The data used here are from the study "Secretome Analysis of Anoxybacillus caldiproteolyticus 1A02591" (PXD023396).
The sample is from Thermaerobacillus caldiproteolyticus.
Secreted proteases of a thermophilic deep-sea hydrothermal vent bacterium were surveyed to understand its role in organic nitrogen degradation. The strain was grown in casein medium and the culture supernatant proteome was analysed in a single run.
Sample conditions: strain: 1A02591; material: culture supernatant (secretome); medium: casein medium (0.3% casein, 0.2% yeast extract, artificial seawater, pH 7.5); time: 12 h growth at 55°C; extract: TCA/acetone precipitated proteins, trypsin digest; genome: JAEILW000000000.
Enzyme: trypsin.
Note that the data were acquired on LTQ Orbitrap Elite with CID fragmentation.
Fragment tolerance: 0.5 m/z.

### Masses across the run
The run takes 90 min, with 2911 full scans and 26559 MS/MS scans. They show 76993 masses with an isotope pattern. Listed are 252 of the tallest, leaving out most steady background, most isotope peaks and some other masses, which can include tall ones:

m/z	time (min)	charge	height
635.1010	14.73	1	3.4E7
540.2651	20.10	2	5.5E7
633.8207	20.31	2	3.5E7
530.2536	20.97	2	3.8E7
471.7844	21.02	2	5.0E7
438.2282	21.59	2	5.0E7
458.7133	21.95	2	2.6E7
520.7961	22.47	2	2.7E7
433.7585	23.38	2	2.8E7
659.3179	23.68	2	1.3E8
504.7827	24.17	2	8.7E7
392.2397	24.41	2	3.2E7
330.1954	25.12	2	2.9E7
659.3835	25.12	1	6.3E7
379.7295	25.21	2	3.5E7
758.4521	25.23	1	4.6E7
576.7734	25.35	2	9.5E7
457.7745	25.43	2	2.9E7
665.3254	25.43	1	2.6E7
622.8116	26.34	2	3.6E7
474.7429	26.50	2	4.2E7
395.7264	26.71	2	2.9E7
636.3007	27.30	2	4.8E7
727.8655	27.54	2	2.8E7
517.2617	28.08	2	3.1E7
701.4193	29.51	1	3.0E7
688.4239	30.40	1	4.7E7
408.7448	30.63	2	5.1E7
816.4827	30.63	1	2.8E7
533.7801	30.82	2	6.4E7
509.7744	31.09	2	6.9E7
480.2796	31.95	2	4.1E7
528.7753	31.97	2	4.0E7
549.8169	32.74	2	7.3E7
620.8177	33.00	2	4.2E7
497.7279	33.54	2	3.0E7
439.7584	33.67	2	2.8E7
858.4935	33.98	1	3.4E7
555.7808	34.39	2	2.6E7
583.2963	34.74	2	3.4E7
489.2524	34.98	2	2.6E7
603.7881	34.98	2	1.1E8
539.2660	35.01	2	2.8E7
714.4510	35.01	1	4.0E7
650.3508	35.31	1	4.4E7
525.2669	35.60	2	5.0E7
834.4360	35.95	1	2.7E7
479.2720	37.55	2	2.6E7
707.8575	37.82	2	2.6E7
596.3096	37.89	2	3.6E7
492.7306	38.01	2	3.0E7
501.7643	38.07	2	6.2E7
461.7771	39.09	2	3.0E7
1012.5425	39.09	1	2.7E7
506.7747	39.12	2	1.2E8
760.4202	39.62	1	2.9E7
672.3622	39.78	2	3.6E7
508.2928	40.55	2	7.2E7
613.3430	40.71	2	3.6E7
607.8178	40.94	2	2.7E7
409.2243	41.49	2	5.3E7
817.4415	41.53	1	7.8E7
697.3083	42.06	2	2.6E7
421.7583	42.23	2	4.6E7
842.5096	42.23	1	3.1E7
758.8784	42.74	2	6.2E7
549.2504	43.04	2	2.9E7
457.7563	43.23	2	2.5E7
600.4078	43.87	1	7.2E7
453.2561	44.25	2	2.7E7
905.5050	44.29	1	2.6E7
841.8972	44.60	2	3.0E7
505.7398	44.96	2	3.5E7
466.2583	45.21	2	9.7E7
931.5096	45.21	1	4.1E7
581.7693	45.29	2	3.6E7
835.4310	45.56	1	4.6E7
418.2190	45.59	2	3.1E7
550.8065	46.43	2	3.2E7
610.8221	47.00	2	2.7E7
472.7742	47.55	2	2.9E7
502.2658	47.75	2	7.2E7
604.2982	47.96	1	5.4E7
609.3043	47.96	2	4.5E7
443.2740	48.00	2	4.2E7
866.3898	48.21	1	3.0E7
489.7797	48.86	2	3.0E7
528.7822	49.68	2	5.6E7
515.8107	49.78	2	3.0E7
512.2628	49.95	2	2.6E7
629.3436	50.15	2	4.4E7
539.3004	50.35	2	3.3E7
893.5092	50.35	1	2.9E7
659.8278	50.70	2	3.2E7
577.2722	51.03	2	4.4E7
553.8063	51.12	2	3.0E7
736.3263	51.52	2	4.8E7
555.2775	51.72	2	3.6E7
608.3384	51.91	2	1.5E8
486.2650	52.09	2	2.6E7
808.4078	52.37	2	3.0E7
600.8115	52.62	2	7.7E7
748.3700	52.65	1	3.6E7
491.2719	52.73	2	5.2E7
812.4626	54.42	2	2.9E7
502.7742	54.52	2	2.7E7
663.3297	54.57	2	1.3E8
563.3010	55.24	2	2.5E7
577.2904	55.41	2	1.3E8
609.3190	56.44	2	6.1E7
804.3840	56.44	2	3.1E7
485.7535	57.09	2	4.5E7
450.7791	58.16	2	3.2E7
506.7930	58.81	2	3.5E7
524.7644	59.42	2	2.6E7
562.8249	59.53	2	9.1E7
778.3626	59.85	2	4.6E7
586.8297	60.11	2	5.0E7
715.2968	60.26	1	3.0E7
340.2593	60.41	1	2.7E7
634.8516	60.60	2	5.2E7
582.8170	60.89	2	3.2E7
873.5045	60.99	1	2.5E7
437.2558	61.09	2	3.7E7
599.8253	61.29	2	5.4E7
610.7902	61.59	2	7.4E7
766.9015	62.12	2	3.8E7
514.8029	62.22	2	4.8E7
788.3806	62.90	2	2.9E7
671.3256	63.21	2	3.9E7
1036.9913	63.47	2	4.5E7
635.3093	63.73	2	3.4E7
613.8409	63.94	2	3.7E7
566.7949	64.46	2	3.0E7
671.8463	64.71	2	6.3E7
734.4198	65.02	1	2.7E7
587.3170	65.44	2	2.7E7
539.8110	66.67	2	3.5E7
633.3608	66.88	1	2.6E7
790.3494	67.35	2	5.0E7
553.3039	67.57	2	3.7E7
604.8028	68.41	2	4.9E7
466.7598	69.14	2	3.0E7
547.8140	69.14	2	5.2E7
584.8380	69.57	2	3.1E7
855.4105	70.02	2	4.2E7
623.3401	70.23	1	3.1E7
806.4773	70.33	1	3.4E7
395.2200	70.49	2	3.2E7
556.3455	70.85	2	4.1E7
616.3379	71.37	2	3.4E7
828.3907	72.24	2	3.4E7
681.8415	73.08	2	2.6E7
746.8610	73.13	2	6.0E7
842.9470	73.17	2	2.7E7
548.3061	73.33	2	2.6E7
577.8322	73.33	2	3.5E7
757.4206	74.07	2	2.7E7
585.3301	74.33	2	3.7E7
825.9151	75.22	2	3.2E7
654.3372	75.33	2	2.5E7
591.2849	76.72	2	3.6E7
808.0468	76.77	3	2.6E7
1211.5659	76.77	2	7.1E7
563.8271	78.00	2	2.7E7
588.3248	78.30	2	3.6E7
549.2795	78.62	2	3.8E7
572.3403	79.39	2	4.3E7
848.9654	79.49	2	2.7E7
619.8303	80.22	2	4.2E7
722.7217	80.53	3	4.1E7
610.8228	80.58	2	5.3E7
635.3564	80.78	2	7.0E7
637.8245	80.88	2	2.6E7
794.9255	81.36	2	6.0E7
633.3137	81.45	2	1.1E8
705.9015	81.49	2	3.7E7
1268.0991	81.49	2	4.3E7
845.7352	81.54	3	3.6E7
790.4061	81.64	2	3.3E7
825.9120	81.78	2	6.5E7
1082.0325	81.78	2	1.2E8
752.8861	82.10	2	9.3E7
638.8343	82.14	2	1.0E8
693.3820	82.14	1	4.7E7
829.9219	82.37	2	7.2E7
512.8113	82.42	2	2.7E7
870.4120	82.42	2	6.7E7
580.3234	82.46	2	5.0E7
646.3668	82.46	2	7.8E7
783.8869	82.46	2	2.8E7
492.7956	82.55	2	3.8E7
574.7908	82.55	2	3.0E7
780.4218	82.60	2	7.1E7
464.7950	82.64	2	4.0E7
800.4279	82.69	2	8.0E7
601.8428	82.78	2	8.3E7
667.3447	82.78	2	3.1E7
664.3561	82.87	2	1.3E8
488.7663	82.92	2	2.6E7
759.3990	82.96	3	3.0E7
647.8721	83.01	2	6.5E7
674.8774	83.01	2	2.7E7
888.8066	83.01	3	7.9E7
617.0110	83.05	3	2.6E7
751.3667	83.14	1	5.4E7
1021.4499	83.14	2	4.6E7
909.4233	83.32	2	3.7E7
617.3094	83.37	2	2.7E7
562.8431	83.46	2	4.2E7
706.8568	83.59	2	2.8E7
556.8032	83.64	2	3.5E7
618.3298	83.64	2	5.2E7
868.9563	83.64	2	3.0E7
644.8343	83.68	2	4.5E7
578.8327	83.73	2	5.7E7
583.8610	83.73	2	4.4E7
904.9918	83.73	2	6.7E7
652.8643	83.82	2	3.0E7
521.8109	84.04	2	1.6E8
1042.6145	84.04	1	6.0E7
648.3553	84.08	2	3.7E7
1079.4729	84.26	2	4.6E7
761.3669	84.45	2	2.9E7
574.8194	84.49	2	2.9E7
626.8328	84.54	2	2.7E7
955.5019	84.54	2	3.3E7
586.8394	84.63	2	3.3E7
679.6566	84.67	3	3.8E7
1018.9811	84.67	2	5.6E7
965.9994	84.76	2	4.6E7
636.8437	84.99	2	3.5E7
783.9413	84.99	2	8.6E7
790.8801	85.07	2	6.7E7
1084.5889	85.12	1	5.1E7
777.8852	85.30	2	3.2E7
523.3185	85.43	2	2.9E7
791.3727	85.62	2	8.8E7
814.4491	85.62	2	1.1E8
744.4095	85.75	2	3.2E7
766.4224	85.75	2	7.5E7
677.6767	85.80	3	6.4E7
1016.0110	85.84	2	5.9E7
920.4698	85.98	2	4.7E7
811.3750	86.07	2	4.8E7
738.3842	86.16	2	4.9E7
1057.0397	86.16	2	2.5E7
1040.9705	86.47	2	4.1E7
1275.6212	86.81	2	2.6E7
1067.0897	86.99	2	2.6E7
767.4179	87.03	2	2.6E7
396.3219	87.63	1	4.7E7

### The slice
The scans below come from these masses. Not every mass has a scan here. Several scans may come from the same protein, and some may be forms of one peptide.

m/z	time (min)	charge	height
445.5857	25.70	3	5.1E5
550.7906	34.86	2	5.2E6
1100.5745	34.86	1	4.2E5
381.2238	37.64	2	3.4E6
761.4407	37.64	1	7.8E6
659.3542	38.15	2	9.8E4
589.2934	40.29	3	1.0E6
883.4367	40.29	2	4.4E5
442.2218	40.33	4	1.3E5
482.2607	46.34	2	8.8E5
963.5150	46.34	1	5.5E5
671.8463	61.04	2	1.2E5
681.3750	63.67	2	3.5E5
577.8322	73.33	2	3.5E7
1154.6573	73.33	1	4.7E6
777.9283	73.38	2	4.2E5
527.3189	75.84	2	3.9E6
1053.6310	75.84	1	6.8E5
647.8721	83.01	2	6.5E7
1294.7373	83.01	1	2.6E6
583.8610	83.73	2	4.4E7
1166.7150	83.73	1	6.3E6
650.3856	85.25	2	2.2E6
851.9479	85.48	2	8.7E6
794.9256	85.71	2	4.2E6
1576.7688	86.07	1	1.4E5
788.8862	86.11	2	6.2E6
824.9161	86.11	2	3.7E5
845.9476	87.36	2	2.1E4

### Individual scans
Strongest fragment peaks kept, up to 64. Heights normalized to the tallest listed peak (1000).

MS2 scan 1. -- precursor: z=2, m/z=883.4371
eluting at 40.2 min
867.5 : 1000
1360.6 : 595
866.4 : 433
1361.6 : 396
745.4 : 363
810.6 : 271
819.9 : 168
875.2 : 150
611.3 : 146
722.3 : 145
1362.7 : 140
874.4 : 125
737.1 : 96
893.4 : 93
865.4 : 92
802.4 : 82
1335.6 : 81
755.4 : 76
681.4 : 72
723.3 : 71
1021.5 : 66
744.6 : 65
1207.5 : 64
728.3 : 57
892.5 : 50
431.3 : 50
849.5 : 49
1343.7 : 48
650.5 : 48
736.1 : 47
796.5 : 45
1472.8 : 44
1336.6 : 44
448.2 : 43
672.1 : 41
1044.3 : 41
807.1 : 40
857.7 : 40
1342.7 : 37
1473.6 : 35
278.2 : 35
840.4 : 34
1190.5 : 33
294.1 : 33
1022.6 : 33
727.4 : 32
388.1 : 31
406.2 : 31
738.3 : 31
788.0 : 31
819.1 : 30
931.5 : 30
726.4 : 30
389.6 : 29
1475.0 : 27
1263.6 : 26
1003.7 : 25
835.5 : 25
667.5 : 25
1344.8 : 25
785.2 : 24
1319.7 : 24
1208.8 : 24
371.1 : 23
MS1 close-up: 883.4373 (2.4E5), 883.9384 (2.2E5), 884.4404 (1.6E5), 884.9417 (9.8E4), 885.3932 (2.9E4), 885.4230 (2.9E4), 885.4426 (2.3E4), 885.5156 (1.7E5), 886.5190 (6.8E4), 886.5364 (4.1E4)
Proposed sequence: YNKPNQEGIYQHFK
Confidence: 99%
Source protein: 4-hydroxy-tetrahydrodipicolinate synthase (dapA, A0A7W0BWW7, Thermaerobacillus caldiproteolyticus)
Fragment matches: b2 at 278.2, y2 at 294.1, b3 at 406.2, y3 at 431.3, y5 at 722.3, y5 isotope at 723.3, b6-H2O at 727.4, b6-NH3 at 728.3, b12++ at 737.1, b6 at 745.4, y13++ at 802.4, b13++ at 810.6, y6 at 835.5, precursor-NH3++ at 875.2, y7 at 892.5, b8 at 931.5, y8 at 1021.5, y8 isotope at 1022.6, b9 at 1044.3, b10-NH3 at 1190.5, b10 at 1207.5, y10 at 1263.6, b11 at 1335.6, b11 isotope at 1336.6, y11-H2O at 1342.7, y11-NH3 at 1343.7, y11-NH3 isotope at 1344.8, y11 at 1360.6, y11 isotope at 1361.6, b12 at 1472.8, b12 isotope at 1473.6

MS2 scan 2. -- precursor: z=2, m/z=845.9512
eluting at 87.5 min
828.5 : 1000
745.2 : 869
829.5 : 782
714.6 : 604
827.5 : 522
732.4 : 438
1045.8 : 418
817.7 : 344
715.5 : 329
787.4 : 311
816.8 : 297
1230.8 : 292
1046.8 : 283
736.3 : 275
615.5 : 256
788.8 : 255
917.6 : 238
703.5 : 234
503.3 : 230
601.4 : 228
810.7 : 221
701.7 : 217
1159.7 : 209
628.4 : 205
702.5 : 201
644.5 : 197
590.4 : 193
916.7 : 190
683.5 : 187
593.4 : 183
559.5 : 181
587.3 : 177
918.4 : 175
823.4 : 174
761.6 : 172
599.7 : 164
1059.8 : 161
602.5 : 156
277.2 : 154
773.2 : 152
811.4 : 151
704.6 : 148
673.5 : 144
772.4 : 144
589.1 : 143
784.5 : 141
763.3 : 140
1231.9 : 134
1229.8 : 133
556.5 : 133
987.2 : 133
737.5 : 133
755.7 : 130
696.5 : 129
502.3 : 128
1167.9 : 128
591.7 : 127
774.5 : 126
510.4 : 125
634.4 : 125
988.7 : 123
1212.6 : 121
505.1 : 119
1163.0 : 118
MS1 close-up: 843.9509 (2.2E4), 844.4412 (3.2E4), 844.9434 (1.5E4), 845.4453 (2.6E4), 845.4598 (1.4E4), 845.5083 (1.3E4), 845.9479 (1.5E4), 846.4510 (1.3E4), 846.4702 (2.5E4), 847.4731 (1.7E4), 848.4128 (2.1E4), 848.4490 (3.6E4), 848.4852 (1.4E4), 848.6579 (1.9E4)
Proposed sequence: unassigned

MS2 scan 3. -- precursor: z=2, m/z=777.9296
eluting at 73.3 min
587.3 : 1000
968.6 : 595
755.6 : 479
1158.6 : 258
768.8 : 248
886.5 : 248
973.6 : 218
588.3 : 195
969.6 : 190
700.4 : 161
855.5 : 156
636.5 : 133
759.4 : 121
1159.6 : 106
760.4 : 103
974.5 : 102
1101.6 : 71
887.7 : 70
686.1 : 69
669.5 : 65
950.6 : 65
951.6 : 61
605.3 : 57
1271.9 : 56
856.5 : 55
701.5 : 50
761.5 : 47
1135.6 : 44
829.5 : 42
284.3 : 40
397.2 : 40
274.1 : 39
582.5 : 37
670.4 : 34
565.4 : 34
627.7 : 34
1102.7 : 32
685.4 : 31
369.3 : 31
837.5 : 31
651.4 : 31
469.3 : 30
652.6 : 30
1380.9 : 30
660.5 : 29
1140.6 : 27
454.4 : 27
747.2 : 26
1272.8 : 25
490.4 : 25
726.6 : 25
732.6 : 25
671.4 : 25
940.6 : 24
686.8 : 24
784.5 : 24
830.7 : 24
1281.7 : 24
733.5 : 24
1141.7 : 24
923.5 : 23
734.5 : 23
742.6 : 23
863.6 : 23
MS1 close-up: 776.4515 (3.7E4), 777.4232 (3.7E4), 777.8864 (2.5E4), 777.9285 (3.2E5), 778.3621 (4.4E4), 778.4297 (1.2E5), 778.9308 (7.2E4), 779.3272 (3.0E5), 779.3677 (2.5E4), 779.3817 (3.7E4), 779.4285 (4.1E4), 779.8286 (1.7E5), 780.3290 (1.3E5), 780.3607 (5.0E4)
Proposed sequence: IAVIGQSGEIPSEVR
Confidence: 99%
Source protein: TIGR00725 family protein (HNR31_000959, A0A7V9Z533, Thermaerobacillus caldiproteolyticus)
Fragment matches: y2 at 274.1, b3 at 284.3, a4 at 369.3, b4 at 397.2, b5 at 454.4, y4 at 490.4, b6-NH3 at 565.4, b6 at 582.5, y5 at 587.3, y5 isotope at 588.3, y12++ at 636.5, b7-H2O at 651.4, b7 at 669.5, b7 isotope at 670.4, y13++ at 686.1, y6 at 700.4, y6 isotope at 701.5, precursor-H2O++ at 768.8, y7 at 829.5, b9-H2O at 837.5, b9 at 855.5, b9 isotope at 856.5, y8 at 886.5, a10 at 940.6, b10-H2O at 950.6, b10 at 968.6, b10 isotope at 969.6, y9 at 973.6, y9 isotope at 974.5, y10 at 1101.6, y10 isotope at 1102.7, b12-NH3 at 1135.6, y11-H2O at 1140.6, y11-H2O isotope at 1141.7, y11 at 1158.6, y11 isotope at 1159.6, b13 at 1281.7, b14 at 1380.9

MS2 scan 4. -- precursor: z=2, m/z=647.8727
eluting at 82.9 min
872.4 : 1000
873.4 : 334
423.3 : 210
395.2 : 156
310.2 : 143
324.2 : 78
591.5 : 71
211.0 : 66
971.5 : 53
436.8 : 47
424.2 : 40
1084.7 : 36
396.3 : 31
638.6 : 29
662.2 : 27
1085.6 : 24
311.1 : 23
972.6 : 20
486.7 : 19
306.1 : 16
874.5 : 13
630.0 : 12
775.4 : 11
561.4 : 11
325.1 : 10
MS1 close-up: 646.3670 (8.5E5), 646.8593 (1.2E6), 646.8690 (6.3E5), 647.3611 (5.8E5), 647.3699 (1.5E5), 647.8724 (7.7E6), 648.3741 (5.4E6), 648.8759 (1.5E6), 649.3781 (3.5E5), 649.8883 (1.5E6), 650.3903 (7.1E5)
Proposed sequence: LPLVPLTEQER
Confidence: 99%
Source protein: 4-hydroxy-tetrahydrodipicolinate synthase (dapA, A0A7W0BWW7, Thermaerobacillus caldiproteolyticus)
Fragment matches: b2 at 211.0, b3-H2O at 306.1, b3 at 324.2, a4 at 395.2, b4 at 423.3, b4 isotope at 424.2, y7++ at 436.8, y10++ at 591.5, y5 at 662.2, y6 at 775.4, y7 at 872.4, y7 isotope at 873.4, y8 at 971.5, y8 isotope at 972.6, y9 at 1084.7, y9 isotope at 1085.6

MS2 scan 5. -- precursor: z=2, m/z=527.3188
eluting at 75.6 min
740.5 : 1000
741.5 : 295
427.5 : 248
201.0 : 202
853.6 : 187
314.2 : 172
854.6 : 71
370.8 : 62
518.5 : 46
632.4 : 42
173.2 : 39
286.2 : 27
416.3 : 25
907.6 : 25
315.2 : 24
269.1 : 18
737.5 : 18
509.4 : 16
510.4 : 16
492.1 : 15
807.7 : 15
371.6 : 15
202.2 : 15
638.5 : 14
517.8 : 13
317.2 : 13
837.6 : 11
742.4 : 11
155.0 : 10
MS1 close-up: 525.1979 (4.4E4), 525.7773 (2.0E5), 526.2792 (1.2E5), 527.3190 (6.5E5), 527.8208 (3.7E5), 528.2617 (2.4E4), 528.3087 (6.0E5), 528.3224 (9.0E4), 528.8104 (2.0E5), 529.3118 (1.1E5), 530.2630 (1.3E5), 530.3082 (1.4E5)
Proposed sequence: AEIPNIVAVK
Confidence: 99%
Source protein: 4-hydroxy-tetrahydrodipicolinate synthase (dapA, A0A7W0BWW7, Thermaerobacillus caldiproteolyticus)
Fragment matches: a2 at 173.2, b2 at 201.0, a3 at 286.2, b3 at 314.2, y3 at 317.2, y7++ at 370.8, y4 at 416.3, y8++ at 427.5, precursor-H2O++ at 518.5, y7 at 740.5, y7 isotope at 741.5, y8 at 853.6, y8 isotope at 854.6, b9 at 907.6

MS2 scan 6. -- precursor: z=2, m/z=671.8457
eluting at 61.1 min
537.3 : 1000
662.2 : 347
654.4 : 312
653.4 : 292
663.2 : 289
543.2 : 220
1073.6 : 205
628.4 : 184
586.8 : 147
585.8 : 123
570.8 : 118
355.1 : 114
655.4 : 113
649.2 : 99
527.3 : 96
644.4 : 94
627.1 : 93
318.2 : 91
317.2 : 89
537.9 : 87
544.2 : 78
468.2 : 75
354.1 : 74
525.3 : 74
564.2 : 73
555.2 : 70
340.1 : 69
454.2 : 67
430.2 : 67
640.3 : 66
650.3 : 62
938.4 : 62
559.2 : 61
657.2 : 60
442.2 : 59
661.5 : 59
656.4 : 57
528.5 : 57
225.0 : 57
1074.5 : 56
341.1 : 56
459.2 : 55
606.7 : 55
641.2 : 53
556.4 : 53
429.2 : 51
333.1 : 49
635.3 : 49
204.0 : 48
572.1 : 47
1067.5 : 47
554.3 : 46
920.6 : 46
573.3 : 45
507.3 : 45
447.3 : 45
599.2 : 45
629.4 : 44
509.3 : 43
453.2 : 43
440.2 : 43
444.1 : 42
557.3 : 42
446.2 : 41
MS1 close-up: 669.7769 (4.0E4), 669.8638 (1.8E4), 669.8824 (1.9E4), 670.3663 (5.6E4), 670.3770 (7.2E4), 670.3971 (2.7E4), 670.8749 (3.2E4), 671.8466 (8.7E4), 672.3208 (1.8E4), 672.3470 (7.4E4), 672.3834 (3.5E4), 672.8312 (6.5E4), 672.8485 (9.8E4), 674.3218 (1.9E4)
Proposed sequence: unassigned

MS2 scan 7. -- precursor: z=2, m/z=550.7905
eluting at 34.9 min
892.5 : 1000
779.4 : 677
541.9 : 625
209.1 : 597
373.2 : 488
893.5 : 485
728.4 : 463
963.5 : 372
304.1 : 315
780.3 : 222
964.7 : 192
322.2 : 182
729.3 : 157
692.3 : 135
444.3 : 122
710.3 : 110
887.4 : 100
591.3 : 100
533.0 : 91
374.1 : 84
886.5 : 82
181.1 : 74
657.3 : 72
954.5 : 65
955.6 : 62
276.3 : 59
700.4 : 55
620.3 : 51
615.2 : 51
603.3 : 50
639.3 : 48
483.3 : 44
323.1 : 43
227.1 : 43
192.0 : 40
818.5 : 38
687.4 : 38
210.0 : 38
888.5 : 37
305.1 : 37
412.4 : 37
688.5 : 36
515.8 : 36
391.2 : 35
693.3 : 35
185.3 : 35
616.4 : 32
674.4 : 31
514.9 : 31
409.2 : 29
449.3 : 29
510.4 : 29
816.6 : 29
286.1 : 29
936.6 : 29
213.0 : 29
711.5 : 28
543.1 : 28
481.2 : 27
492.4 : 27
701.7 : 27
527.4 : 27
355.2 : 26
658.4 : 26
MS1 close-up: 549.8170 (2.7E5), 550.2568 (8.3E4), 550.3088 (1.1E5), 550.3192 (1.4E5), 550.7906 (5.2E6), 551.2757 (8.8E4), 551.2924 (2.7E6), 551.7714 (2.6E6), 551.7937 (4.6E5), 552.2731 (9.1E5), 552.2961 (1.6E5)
Proposed sequence: HAISTFAPEK
Confidence: 99%
Source protein: RNA-binding protein Hfq (hfq, A0A7V9Z9M2, Thermaerobacillus caldiproteolyticus)
Fragment matches: a2 at 181.1, b2 at 209.1, y2 at 276.3, b3-H2O at 304.1, b3 at 322.2, y3-H2O at 355.2, y3 at 373.2, y3 isotope at 374.1, b4-H2O at 391.2, b4 at 409.2, y4 at 444.3, precursor-H2O++ at 541.9, y5 at 591.3, b6-H2O at 639.3, b6 at 657.3, b6 isotope at 658.4, y6-H2O at 674.4, y6 at 692.3, y6 isotope at 693.3, a7 at 700.4, b7-H2O at 710.3, b7-H2O isotope at 711.5, b7 at 728.4, b7 isotope at 729.3, y7 at 779.4, y7 isotope at 780.3, y8 at 892.5, y8 isotope at 893.5, b9 at 954.5, y9 at 963.5, y9 isotope at 964.7

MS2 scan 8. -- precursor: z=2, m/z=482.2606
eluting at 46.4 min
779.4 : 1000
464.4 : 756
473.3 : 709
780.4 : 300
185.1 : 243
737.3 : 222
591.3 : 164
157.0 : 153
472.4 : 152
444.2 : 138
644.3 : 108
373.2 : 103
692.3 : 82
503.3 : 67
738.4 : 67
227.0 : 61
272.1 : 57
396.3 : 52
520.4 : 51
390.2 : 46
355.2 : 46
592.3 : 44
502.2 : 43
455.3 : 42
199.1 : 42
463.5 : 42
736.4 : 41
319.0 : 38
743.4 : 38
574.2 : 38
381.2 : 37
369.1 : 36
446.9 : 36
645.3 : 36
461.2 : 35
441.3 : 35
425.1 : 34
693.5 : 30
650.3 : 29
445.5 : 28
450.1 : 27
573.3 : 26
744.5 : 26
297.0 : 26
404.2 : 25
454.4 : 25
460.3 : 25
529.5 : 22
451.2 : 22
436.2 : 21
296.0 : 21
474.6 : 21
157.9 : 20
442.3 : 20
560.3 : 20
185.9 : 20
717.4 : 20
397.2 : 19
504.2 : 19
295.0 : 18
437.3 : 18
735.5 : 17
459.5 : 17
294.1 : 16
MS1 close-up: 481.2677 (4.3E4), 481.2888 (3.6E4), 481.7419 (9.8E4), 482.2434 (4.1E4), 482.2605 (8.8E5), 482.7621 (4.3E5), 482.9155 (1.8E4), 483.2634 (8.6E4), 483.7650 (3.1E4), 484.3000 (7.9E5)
Relative to scan 7, the neutral mass is about 137.06 Da lighter. Recurring here: that scan's y4, y6 and y7. Moved by the same mass: that scan's b3 to 185.1 (b2 here), b4 to 272.1 (b3 here).
Proposed sequence: AISTFAPEK
Confidence: 99%
Source protein: RNA-binding protein Hfq (hfq, A0A7V9Z9M2, Thermaerobacillus caldiproteolyticus)
Fragment matches: a2 at 157.0, b2 at 185.1, b3 at 272.1, y3 or b4 at 373.2, y4 at 444.2, precursor-H2O++ at 473.3, b5-H2O at 502.2, y5 or b6 at 591.3, y6 at 692.3, y6 isotope at 693.5, y7 at 779.4, y7 isotope at 780.4

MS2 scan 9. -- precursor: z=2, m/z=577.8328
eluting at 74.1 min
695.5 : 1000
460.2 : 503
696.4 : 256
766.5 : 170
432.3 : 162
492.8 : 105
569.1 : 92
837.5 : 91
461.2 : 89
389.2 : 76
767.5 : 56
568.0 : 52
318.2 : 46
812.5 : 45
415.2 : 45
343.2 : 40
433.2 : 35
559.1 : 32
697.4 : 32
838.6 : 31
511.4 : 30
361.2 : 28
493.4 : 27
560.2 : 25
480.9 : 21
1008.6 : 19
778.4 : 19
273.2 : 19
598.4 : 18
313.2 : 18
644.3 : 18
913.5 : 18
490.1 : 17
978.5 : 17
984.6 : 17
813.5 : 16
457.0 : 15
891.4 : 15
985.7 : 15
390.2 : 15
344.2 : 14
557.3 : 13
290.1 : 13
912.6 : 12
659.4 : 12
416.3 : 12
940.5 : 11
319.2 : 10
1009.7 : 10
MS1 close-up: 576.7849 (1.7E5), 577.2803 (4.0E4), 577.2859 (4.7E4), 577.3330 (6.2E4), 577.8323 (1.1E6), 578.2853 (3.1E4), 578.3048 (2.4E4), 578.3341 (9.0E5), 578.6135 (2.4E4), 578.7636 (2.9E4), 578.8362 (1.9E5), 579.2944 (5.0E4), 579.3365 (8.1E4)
Proposed sequence: GLFAAPSPAPVK
Confidence: 99%
Source protein: 4-hydroxy-tetrahydrodipicolinate synthase (dapA, A0A7W0BWW7, Thermaerobacillus caldiproteolyticus)
Fragment matches: b3 at 318.2, y3 at 343.2, a4 at 361.2, b4 at 389.2, b4 isotope at 390.2, a5 at 432.3, b5 at 460.2, b5 isotope at 461.2, y10++ at 492.8, y5 at 511.4, precursor-H2O++ at 569.1, y7 at 695.5, y7 isotope at 696.4, y8 at 766.5, y8 isotope at 767.5, b9 at 812.5, b9 isotope at 813.5, y9 at 837.5, y9 isotope at 838.6

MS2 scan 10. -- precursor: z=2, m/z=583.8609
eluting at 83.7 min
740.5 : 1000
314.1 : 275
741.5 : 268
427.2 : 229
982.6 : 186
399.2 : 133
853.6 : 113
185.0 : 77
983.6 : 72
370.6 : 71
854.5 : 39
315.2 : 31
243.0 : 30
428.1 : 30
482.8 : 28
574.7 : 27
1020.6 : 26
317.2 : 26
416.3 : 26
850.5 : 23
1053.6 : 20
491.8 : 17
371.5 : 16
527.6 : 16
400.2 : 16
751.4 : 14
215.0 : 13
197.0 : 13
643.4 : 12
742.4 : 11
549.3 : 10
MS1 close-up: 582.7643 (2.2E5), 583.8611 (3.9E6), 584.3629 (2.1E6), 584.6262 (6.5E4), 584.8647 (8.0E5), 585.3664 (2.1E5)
Relative to scan 5, this peptide measures about 113.08 Da heavier. Shared peaks include scan 5's y3, y4, y7, y7++ and y8. Moved by the same mass: that scan's b2 to 314.1 (b3 here), b3 to 427.2 (b4 here), b9 to 1020.6 (b10 here).
Proposed sequence: LAEIPNIVAVK
Confidence: 99%
Source protein: 4-hydroxy-tetrahydrodipicolinate synthase (dapA, A0A7W0BWW7, Thermaerobacillus caldiproteolyticus)
Fragment matches: b2 at 185.0, b3 at 314.1, y3 at 317.2, y7++ at 370.6, a4 or y4-NH3 at 399.2, y4 at 416.3, b4 at 427.2, b4 isotope at 428.1, y9-H2O++ at 482.8, precursor-H2O++ at 574.7, y7 at 740.5, y7 isotope at 741.5, b7 at 751.4, b8 at 850.5, y8 at 853.6, y8 isotope at 854.5, y9 at 982.6, y9 isotope at 983.6, b10 at 1020.6

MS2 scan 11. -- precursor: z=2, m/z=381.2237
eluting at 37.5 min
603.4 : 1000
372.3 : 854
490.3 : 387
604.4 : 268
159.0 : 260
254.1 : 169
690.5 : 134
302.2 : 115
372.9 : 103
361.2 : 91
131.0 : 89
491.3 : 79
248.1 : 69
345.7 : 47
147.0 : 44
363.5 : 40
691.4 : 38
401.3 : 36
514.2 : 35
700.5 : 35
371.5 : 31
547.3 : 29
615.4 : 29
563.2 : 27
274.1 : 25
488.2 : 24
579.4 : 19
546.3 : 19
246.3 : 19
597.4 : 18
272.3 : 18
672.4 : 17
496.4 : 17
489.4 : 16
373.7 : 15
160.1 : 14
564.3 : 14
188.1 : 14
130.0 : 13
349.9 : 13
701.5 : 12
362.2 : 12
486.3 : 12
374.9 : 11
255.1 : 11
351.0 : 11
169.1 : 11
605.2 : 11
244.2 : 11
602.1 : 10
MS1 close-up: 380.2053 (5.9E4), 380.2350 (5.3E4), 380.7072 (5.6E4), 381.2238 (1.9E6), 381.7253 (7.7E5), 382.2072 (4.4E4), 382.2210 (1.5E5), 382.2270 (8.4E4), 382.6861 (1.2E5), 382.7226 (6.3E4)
Proposed sequence: ASIELTK
Confidence: 99%
Source protein: 4-hydroxy-tetrahydrodipicolinate synthase (dapA, A0A7W0BWW7, Thermaerobacillus caldiproteolyticus)
Fragment matches: a2 at 131.0, y1 at 147.0, b2 at 159.0, y2 at 248.1, b3-H2O at 254.1, y5++ at 302.2, y6++ at 345.7, y3 at 361.2, y3 isotope at 362.2, precursor-H2O++ at 372.3, b4 at 401.3, y4 at 490.3, y4 isotope at 491.3, b5 at 514.2, y5 at 603.4, y5 isotope at 604.4, b6 at 615.4, y6 at 690.5, y6 isotope at 691.4

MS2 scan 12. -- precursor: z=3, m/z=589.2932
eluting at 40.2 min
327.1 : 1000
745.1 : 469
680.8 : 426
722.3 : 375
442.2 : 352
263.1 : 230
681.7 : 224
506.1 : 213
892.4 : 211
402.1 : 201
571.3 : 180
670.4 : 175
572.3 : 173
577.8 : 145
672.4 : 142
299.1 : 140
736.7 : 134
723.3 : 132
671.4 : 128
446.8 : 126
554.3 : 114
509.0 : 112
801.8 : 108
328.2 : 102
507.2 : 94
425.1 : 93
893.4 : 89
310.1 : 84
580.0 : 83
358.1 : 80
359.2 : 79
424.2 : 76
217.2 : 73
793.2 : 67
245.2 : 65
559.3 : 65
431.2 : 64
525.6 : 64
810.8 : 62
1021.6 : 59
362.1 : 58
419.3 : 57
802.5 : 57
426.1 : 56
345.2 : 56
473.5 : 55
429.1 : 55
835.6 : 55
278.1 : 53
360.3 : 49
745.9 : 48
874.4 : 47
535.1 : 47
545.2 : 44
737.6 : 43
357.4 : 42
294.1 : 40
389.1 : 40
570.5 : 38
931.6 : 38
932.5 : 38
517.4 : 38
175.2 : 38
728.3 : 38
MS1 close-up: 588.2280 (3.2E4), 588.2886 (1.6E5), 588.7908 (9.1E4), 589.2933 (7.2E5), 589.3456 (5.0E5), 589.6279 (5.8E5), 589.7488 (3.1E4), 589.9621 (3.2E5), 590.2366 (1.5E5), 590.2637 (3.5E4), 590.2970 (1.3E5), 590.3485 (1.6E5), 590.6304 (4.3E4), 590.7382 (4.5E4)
Same neutral mass as scan 1, in a different charge state and at about the same time. Recurring here: scan 1's b2, y2, y3, y5, y6, y7 and y8.
Proposed sequence: YNKPNQEGIYQHFK
Confidence: 99%
Source protein: 4-hydroxy-tetrahydrodipicolinate synthase (dapA, A0A7W0BWW7, Thermaerobacillus caldiproteolyticus)
Fragment matches: b2 at 278.1, y2 at 294.1, b3-NH3 at 389.1, y3 at 431.2, y7++ at 446.8, y4 at 559.3, y11++ at 680.8, y5 at 722.3, y5 isotope at 723.3, y12++ at 745.1, y6 at 835.6, b7 at 874.4, y7 at 892.4, y7 isotope at 893.4, y8 at 1021.6

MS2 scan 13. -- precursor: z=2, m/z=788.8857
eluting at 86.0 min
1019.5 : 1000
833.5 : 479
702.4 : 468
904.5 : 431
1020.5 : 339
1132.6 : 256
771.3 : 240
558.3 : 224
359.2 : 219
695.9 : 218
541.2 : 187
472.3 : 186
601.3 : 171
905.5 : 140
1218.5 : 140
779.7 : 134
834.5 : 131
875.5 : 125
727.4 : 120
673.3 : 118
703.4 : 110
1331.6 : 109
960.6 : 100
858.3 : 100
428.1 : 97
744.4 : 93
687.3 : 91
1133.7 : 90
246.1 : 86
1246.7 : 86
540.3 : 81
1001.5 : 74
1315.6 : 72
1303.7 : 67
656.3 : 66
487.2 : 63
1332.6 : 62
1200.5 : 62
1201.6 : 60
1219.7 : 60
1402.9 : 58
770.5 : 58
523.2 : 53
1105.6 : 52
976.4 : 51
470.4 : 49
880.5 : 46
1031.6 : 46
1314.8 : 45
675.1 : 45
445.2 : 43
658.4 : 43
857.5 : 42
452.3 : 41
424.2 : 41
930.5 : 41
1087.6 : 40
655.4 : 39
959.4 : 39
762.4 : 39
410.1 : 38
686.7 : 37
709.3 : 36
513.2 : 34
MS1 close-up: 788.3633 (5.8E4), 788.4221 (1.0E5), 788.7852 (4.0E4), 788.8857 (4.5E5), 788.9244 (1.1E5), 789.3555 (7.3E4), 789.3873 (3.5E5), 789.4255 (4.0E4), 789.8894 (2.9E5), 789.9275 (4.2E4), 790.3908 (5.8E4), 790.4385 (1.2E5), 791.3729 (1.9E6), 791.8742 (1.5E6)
Proposed sequence: DASGNLDAMTEIIAR
Confidence: 99%
Source protein: 4-hydroxy-tetrahydrodipicolinate synthase (dapA, A0A7W0BWW7, Thermaerobacillus caldiproteolyticus)
Fragment matches: a3 or y2 at 246.1, y3 at 359.2, b5-NH3 at 428.1, b5 at 445.2, y4 at 472.3, b6-H2O at 540.3, b6-NH3 at 541.2, b6 at 558.3, y5 at 601.3, b7-H2O at 655.4, b7-NH3 at 656.3, b7 at 673.3, y13++ at 695.9, y6 at 702.4, y6 isotope at 703.4, b8-NH3 at 727.4, b8 at 744.4, precursor-H2O++ at 779.7, y7 at 833.5, y7 isotope at 834.5, b9-H2O at 857.5, b9-NH3 at 858.3, b9 at 875.5, y8 at 904.5, y8 isotope at 905.5, b10-NH3 at 959.4, b10 at 976.4, y9-H2O at 1001.5, y9 at 1019.5, y9 isotope at 1020.5, b11-H2O at 1087.6, b11 at 1105.6, y10 at 1132.6, y10 isotope at 1133.7, b12-H2O at 1200.5, b12 at 1218.5, b12 isotope at 1219.7, y11 at 1246.7, y12 at 1303.7, b13 at 1331.6, b13 isotope at 1332.6

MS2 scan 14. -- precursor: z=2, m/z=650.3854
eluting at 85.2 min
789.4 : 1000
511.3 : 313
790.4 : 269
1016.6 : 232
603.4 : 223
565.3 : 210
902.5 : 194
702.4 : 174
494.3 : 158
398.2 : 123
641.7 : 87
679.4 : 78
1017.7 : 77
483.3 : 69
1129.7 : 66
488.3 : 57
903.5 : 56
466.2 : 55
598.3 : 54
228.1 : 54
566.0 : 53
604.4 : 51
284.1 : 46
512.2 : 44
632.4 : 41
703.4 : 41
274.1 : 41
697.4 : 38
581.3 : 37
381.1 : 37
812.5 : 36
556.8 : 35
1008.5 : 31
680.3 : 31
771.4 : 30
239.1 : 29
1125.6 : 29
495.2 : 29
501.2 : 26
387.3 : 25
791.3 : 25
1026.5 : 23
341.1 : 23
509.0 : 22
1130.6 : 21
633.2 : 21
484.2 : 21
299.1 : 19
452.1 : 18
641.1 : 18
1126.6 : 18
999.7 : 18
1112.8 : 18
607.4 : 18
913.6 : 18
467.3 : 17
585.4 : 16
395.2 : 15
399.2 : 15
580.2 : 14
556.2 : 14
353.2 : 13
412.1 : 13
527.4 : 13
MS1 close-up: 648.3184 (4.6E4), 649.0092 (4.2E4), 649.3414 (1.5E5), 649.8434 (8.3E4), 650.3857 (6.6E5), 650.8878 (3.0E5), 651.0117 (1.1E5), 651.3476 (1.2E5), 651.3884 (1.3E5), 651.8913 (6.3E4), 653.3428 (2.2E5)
Proposed sequence: AVINISVDTIVR
Confidence: 99%
Source protein: 4-hydroxy-tetrahydrodipicolinate synthase (dapA, A0A7W0BWW7, Thermaerobacillus caldiproteolyticus)
Fragment matches: y2 at 274.1, b3 at 284.1, b4-NH3 at 381.1, y3 at 387.3, b4 at 398.2, b4 isotope at 399.2, a5 at 483.3, y4 at 488.3, b5-NH3 at 494.3, b5-NH3 isotope at 495.2, b5 at 511.3, b5 isotope at 512.2, y10++ at 565.3, b6-NH3 at 581.3, b6 at 598.3, y5 at 603.4, y5 isotope at 604.4, b7-H2O at 679.4, b7 at 697.4, y6 at 702.4, y6 isotope at 703.4, y7-H2O at 771.4, y7 at 789.4, y7 isotope at 790.4, b8 at 812.5, y8 at 902.5, y8 isotope at 903.5, b10-H2O at 1008.5, y9 at 1016.6, y9 isotope at 1017.7, b10 at 1026.5, b11 at 1125.6, b11 isotope at 1126.6, y10 at 1129.7, y10 isotope at 1130.6

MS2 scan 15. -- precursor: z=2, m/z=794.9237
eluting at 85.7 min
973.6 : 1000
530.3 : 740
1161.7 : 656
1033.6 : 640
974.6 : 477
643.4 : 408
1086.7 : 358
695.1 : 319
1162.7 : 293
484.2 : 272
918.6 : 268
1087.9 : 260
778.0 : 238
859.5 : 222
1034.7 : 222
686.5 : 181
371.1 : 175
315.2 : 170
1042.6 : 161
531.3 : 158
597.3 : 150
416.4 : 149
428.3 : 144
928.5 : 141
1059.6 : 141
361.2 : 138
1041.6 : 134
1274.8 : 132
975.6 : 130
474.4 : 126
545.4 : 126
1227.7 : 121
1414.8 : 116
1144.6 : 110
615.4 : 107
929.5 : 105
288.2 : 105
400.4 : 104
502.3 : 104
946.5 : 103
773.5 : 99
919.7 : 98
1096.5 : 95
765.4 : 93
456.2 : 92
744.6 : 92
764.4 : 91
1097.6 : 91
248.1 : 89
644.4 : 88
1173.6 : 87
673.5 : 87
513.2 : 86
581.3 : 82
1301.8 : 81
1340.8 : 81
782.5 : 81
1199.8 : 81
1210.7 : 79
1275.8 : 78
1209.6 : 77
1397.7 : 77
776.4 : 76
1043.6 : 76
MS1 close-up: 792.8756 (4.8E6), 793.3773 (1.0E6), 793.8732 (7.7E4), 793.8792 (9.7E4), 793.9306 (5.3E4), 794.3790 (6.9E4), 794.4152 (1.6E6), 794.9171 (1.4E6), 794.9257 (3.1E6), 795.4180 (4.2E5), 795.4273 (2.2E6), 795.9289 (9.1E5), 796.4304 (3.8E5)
Proposed sequence: SINIQDQFLNQLR
Confidence: 99%
Source protein: RNA-binding protein Hfq (hfq, A0A7V9Z9M2, Thermaerobacillus caldiproteolyticus)
Fragment matches: y2 at 288.2, b3 at 315.2, y3 at 416.4, b4 at 428.3, y4 at 530.3, y4 isotope at 531.3, y9++ at 581.3, y5 at 643.4, y5 isotope at 644.4, y11++ at 695.1, y6-NH3 at 773.5, b7-NH3 at 782.5, y7 at 918.6, y7 isotope at 919.7, b8-H2O at 928.5, b8 at 946.5, y8 at 1033.6, y8 isotope at 1034.7, b9-H2O at 1041.6, b9-NH3 at 1042.6, b9-NH3 isotope at 1043.6, b9 at 1059.6, y9-NH3 at 1144.6, y9 at 1161.7, y9 isotope at 1162.7, b10 at 1173.6, y10 at 1274.8, y10 isotope at 1275.8, b11 at 1301.8, b12-NH3 at 1397.7, b12 at 1414.8

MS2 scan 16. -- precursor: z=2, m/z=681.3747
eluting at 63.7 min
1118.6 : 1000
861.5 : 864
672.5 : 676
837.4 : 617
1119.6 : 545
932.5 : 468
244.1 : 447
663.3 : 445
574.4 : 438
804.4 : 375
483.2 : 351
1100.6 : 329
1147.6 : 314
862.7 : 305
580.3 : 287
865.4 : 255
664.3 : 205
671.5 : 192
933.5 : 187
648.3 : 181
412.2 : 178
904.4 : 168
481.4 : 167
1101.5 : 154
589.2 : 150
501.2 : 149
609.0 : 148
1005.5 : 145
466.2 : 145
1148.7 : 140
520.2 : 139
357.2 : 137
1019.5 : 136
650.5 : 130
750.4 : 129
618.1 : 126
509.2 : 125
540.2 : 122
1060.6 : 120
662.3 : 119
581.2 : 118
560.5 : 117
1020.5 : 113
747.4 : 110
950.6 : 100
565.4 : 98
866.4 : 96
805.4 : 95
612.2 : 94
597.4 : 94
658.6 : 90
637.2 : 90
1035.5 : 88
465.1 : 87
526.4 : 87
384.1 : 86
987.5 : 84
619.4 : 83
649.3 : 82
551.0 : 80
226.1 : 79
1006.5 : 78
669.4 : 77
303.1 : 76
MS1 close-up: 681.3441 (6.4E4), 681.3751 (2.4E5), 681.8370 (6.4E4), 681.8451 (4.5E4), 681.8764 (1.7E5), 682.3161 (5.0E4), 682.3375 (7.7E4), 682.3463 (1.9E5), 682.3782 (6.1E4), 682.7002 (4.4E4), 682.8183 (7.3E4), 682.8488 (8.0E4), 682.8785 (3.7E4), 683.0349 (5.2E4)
Proposed sequence: TLSGAAGGVQYIPK
Confidence: 99%
Source protein: Purine operon repressor (HNR31_003519, A0A7W0C106, Thermaerobacillus caldiproteolyticus)
Fragment matches: y2-H2O at 226.1, y2 at 244.1, y3 at 357.2, b5-H2O at 412.2, b6-H2O at 483.2, b6 at 501.2, y4 at 520.2, b7-H2O at 540.2, y12++ at 574.4, y5 at 648.3, y5 isotope at 649.3, precursor-H2O++ at 672.5, y6 at 747.4, y7 at 804.4, y7 isotope at 805.4, y8 at 861.5, y9 at 932.5, y9 isotope at 933.5, b11-H2O at 987.5, b11 at 1005.5, b11 isotope at 1006.5, y11 at 1060.6, b12-H2O at 1100.6, b12 at 1118.6, b12 isotope at 1119.6, y12 at 1147.6, y12 isotope at 1148.7

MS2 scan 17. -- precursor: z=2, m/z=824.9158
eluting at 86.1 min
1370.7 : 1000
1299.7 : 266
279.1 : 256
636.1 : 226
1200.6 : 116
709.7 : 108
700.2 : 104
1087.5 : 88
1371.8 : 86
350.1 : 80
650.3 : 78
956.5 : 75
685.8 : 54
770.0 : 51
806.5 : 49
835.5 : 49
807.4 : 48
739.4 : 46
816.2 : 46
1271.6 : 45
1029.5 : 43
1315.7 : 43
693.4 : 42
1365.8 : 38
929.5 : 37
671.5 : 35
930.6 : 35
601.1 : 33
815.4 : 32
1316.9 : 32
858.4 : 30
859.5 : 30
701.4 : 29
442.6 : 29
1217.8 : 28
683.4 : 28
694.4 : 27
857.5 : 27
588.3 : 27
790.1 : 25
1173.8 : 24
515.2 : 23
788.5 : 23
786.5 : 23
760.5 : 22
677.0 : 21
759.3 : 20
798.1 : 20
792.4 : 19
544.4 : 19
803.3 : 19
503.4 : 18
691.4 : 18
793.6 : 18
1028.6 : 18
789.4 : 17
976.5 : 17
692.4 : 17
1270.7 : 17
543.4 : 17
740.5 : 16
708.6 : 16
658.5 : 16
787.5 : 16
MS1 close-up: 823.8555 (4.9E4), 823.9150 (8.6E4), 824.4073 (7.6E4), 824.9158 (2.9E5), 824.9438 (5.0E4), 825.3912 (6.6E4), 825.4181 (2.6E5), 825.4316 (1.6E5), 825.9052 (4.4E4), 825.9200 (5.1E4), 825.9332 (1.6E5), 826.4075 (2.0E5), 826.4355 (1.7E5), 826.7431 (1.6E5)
Proposed sequence: KAEDAGVDAVMIVAPY
Confidence: 99%
Source protein: 4-hydroxy-tetrahydrodipicolinate synthase (dapA, A0A7W0BWW7, Thermaerobacillus caldiproteolyticus)
Fragment matches: y2 at 279.1, y3 at 350.1, b5 at 515.2, y6 at 693.4, b9 at 857.5, b10 at 956.5, b11 at 1087.5, b12 at 1200.6, b13 at 1299.7, b14 at 1370.7, b14 isotope at 1371.8

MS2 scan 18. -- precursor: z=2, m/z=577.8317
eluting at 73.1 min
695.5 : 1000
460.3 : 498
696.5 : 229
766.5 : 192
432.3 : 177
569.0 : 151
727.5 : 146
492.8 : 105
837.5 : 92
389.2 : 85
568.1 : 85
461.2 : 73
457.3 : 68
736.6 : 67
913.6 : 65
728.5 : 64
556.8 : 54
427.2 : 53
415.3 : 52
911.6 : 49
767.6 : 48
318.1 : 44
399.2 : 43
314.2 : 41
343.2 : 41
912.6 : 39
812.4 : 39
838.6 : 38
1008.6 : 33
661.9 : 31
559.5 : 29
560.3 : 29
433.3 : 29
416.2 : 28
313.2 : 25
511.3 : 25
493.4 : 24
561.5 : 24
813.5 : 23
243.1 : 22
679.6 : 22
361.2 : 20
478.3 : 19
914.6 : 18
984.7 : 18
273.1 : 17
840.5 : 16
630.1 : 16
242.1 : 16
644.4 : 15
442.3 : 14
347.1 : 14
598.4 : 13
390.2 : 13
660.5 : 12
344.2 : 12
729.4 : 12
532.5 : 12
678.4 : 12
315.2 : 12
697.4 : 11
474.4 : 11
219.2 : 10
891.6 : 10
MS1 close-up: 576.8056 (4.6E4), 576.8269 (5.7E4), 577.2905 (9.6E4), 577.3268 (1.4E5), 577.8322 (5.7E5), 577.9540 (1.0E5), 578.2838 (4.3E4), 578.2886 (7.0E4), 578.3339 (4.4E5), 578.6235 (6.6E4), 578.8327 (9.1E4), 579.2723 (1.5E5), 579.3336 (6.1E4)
The same precursor as scan 9. Recurring here: scan 9's b5, b9, y3, y5, y7, y8, y9 and y10++.
Proposed sequence: GLFAAPSPAPVK
Confidence: 99%
Source protein: 4-hydroxy-tetrahydrodipicolinate synthase (dapA, A0A7W0BWW7, Thermaerobacillus caldiproteolyticus)
Fragment matches: b3 at 318.1, y3 at 343.2, b4 at 389.2, b4 isotope at 390.2, a5 at 432.3, b5 at 460.3, b5 isotope at 461.2, y10++ at 492.8, y5 at 511.3, precursor-H2O++ at 569.0, y7 at 695.5, y7 isotope at 696.5, y8 at 766.5, y8 isotope at 767.6, b9 at 812.4, b9 isotope at 813.5, y9 at 837.5, y9 isotope at 838.6, b11 at 1008.6

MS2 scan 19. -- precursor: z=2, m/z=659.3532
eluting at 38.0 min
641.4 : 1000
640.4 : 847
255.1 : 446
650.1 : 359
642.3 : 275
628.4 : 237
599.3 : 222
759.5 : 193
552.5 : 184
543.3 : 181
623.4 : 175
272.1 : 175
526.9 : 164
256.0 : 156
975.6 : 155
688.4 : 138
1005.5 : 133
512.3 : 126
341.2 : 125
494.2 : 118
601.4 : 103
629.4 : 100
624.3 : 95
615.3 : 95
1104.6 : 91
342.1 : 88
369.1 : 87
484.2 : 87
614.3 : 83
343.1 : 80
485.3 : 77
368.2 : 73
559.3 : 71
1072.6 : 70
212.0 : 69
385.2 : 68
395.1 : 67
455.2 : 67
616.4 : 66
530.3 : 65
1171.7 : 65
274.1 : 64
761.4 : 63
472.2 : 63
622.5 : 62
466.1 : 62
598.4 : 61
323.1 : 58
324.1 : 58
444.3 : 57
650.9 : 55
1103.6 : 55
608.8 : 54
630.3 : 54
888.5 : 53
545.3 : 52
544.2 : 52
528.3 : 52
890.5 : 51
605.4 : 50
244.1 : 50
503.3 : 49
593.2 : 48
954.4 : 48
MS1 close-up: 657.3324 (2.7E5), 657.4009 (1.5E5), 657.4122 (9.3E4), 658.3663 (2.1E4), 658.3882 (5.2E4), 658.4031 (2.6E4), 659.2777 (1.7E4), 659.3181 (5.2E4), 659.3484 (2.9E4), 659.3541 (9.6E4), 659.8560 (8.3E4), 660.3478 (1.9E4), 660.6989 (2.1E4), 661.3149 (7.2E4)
Proposed sequence: TLQSEASGQAVVK
Confidence: 99%
Source protein: DUF2584 domain-containing protein (HNR31_000642, A0A7V9Z4J2, Thermaerobacillus caldiproteolyticus)
Fragment matches: y11++ at 552.5, b5 at 559.3, y6 at 601.4, precursor-H2O++ at 650.1, y7 at 688.4, y8 at 759.5, y9 at 888.5, y10 at 975.6, b11 at 1072.6, y11 at 1103.6, b12 at 1171.7

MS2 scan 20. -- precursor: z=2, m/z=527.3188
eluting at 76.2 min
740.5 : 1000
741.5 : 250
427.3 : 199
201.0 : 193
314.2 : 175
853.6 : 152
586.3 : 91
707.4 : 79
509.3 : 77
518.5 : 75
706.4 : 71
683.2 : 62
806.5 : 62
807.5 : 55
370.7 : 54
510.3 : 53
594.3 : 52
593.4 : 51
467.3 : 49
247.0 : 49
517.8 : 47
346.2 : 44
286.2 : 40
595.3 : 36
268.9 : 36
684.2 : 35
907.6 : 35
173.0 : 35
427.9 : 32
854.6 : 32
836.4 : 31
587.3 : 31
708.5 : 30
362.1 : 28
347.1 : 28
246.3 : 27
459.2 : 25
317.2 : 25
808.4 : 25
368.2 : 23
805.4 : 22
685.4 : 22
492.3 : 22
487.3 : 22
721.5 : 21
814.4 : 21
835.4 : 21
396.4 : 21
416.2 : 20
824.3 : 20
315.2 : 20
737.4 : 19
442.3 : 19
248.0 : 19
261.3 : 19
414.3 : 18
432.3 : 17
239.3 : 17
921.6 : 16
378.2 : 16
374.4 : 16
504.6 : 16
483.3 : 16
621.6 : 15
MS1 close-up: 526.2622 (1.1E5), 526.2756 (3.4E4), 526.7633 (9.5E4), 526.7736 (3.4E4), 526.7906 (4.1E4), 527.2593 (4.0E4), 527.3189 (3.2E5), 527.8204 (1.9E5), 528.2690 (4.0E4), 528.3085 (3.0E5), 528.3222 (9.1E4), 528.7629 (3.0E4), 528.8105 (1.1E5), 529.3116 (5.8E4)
The same precursor as scan 5. Shared peaks include that scan's b2, b3, b9, y3, y4, y7, y8 and y8++.
Proposed sequence: AEIPNIVAVK
Confidence: 99%
Source protein: 4-hydroxy-tetrahydrodipicolinate synthase (dapA, A0A7W0BWW7, Thermaerobacillus caldiproteolyticus)
Fragment matches: a2 at 173.0, b2 at 201.0, y2 at 246.3, a3 at 286.2, b3 at 314.2, y3 at 317.2, y4 at 416.2, y8++ at 427.3, b7 at 737.4, y7 at 740.5, y7 isotope at 741.5, y8-NH3 at 836.4, y8 at 853.6, y8 isotope at 854.6, b9 at 907.6

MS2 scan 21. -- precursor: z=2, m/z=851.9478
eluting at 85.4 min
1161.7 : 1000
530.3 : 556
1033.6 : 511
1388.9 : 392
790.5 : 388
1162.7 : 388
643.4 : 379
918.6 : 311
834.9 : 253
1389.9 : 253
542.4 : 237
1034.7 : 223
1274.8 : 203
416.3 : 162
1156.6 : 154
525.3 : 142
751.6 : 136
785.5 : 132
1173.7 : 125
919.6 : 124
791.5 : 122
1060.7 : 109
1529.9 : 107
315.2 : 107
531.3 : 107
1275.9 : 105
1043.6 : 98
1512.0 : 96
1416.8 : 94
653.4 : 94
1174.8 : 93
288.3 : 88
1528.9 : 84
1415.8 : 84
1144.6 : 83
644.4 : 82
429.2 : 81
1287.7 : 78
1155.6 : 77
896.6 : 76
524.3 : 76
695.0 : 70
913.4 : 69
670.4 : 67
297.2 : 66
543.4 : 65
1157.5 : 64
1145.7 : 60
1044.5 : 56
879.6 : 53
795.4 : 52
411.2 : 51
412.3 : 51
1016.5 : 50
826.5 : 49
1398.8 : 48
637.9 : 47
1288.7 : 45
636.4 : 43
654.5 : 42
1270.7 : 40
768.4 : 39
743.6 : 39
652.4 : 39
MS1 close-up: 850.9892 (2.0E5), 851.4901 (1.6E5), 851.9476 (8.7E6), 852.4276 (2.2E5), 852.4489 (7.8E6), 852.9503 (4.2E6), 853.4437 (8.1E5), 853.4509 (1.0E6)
Against scan 15, the neutral mass is about 114.05 Da heavier. Recurring here: that scan's y3, y4, y5, y7, y8, y9, y10 and y11++. Shifted by that mass: that scan's b3 to 429.2 (b4 here), b4 to 542.4 (b5 here), b8 to 1060.7 (b9 here), b9 to 1173.7 (b10 here), b10 to 1287.7 (b11 here).
Proposed sequence: NSINIQDQFLNQLR
Confidence: 99%
Source protein: RNA-binding protein Hfq (hfq, A0A7V9Z9M2, Thermaerobacillus caldiproteolyticus)
Fragment matches: y2 at 288.3, b3-H2O at 297.2, b3 at 315.2, b4-H2O at 411.2, y3 at 416.3, b4 at 429.2, b5-H2O at 524.3, b5-NH3 at 525.3, y4 at 530.3, y4 isotope at 531.3, b5 at 542.4, b5 isotope at 543.4, y10++ at 637.9, y5 at 643.4, y5 isotope at 644.4, b6-H2O at 652.4, b6-NH3 at 653.4, b6-NH3 isotope at 654.5, b6 at 670.4, y11++ at 695.0, y12++ at 751.6, b7-NH3 at 768.4, b7 at 785.5, y6 at 790.5, y6 isotope at 791.5, b8 at 913.4, y7 at 918.6, y7 isotope at 919.6, y8-NH3 at 1016.5, y8 at 1033.6, y8 isotope at 1034.7, b9-NH3 at 1043.6, b9-NH3 isotope at 1044.5, b9 at 1060.7, y9-NH3 at 1144.6, b10-H2O at 1155.6, b10-NH3 at 1156.6, b10-NH3 isotope at 1157.5, y9 at 1161.7, y9 isotope at 1162.7, b10 at 1173.7, b10 isotope at 1174.8, b11-NH3 at 1270.7, y10 at 1274.8, y10 isotope at 1275.9, b11 at 1287.7, b11 isotope at 1288.7, y11 at 1388.9, y11 isotope at 1389.9, b12-NH3 at 1398.8, b12 at 1415.8, b13 at 1528.9

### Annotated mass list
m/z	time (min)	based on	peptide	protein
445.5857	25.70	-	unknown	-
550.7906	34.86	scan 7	HAISTFAPEK	hfq
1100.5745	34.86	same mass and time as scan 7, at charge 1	HAISTFAPEK	hfq
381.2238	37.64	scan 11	ASIELTK	dapA
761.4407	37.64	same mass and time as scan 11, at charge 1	ASIELTK	dapA
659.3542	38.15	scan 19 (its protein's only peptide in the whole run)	TLQSEASGQAVVK	DUF2584 domain-containing protein (A0A7V9Z4J2) (rests on one peptide)
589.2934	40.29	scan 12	YNKPNQEGIYQHFK	dapA
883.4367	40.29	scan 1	YNKPNQEGIYQHFK	dapA
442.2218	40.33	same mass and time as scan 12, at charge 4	YNKPNQEGIYQHFK	dapA
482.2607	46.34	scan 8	AISTFAPEK	hfq
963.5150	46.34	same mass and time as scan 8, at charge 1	AISTFAPEK	hfq
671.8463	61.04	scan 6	unknown	-
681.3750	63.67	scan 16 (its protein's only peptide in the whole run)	TLSGAAGGVQYIPK	Purine operon repressor (A0A7W0C106) (rests on one peptide)
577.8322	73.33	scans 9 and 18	GLFAAPSPAPVK	dapA
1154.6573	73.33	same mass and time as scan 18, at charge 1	GLFAAPSPAPVK	dapA
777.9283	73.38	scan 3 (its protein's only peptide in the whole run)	IAVIGQSGEIPSEVR	TIGR00725 family protein (A0A7V9Z533) (rests on one peptide)
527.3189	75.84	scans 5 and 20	AEIPNIVAVK	dapA
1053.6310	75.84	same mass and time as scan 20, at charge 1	AEIPNIVAVK	dapA
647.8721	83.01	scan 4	LPLVPLTEQER	dapA
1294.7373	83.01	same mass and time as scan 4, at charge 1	LPLVPLTEQER	dapA
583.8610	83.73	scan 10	LAEIPNIVAVK	dapA
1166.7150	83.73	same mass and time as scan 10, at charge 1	LAEIPNIVAVK	dapA
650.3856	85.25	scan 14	AVINISVDTIVR	dapA
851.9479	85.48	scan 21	NSINIQDQFLNQLR	hfq
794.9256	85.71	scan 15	SINIQDQFLNQLR	hfq
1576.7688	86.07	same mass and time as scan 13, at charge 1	DASGNLDAMTEIIAR	dapA
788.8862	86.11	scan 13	DASGNLDAMTEIIAR	dapA
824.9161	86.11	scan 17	KAEDAGVDAVMIVAPY	dapA
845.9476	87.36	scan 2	unknown	-

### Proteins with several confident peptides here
- Scans 1, 4, 5, 9, 10, 11, 12, 13, 14, 17, 18 and 20: 9 peptides of 4-hydroxy-tetrahydrodipicolinate synthase (dapA, A0A7W0BWW7, Thermaerobacillus caldiproteolyticus). These scans cover residues 86-122, 141-178, 244-255 and 270-280 of its 290 residues.
- Scans 7, 8, 15 and 21: 4 peptides of RNA-binding protein Hfq (hfq, A0A7V9Z9M2, Thermaerobacillus caldiproteolyticus). These scans cover residues 3-16 and 58-67 of its 74 residues.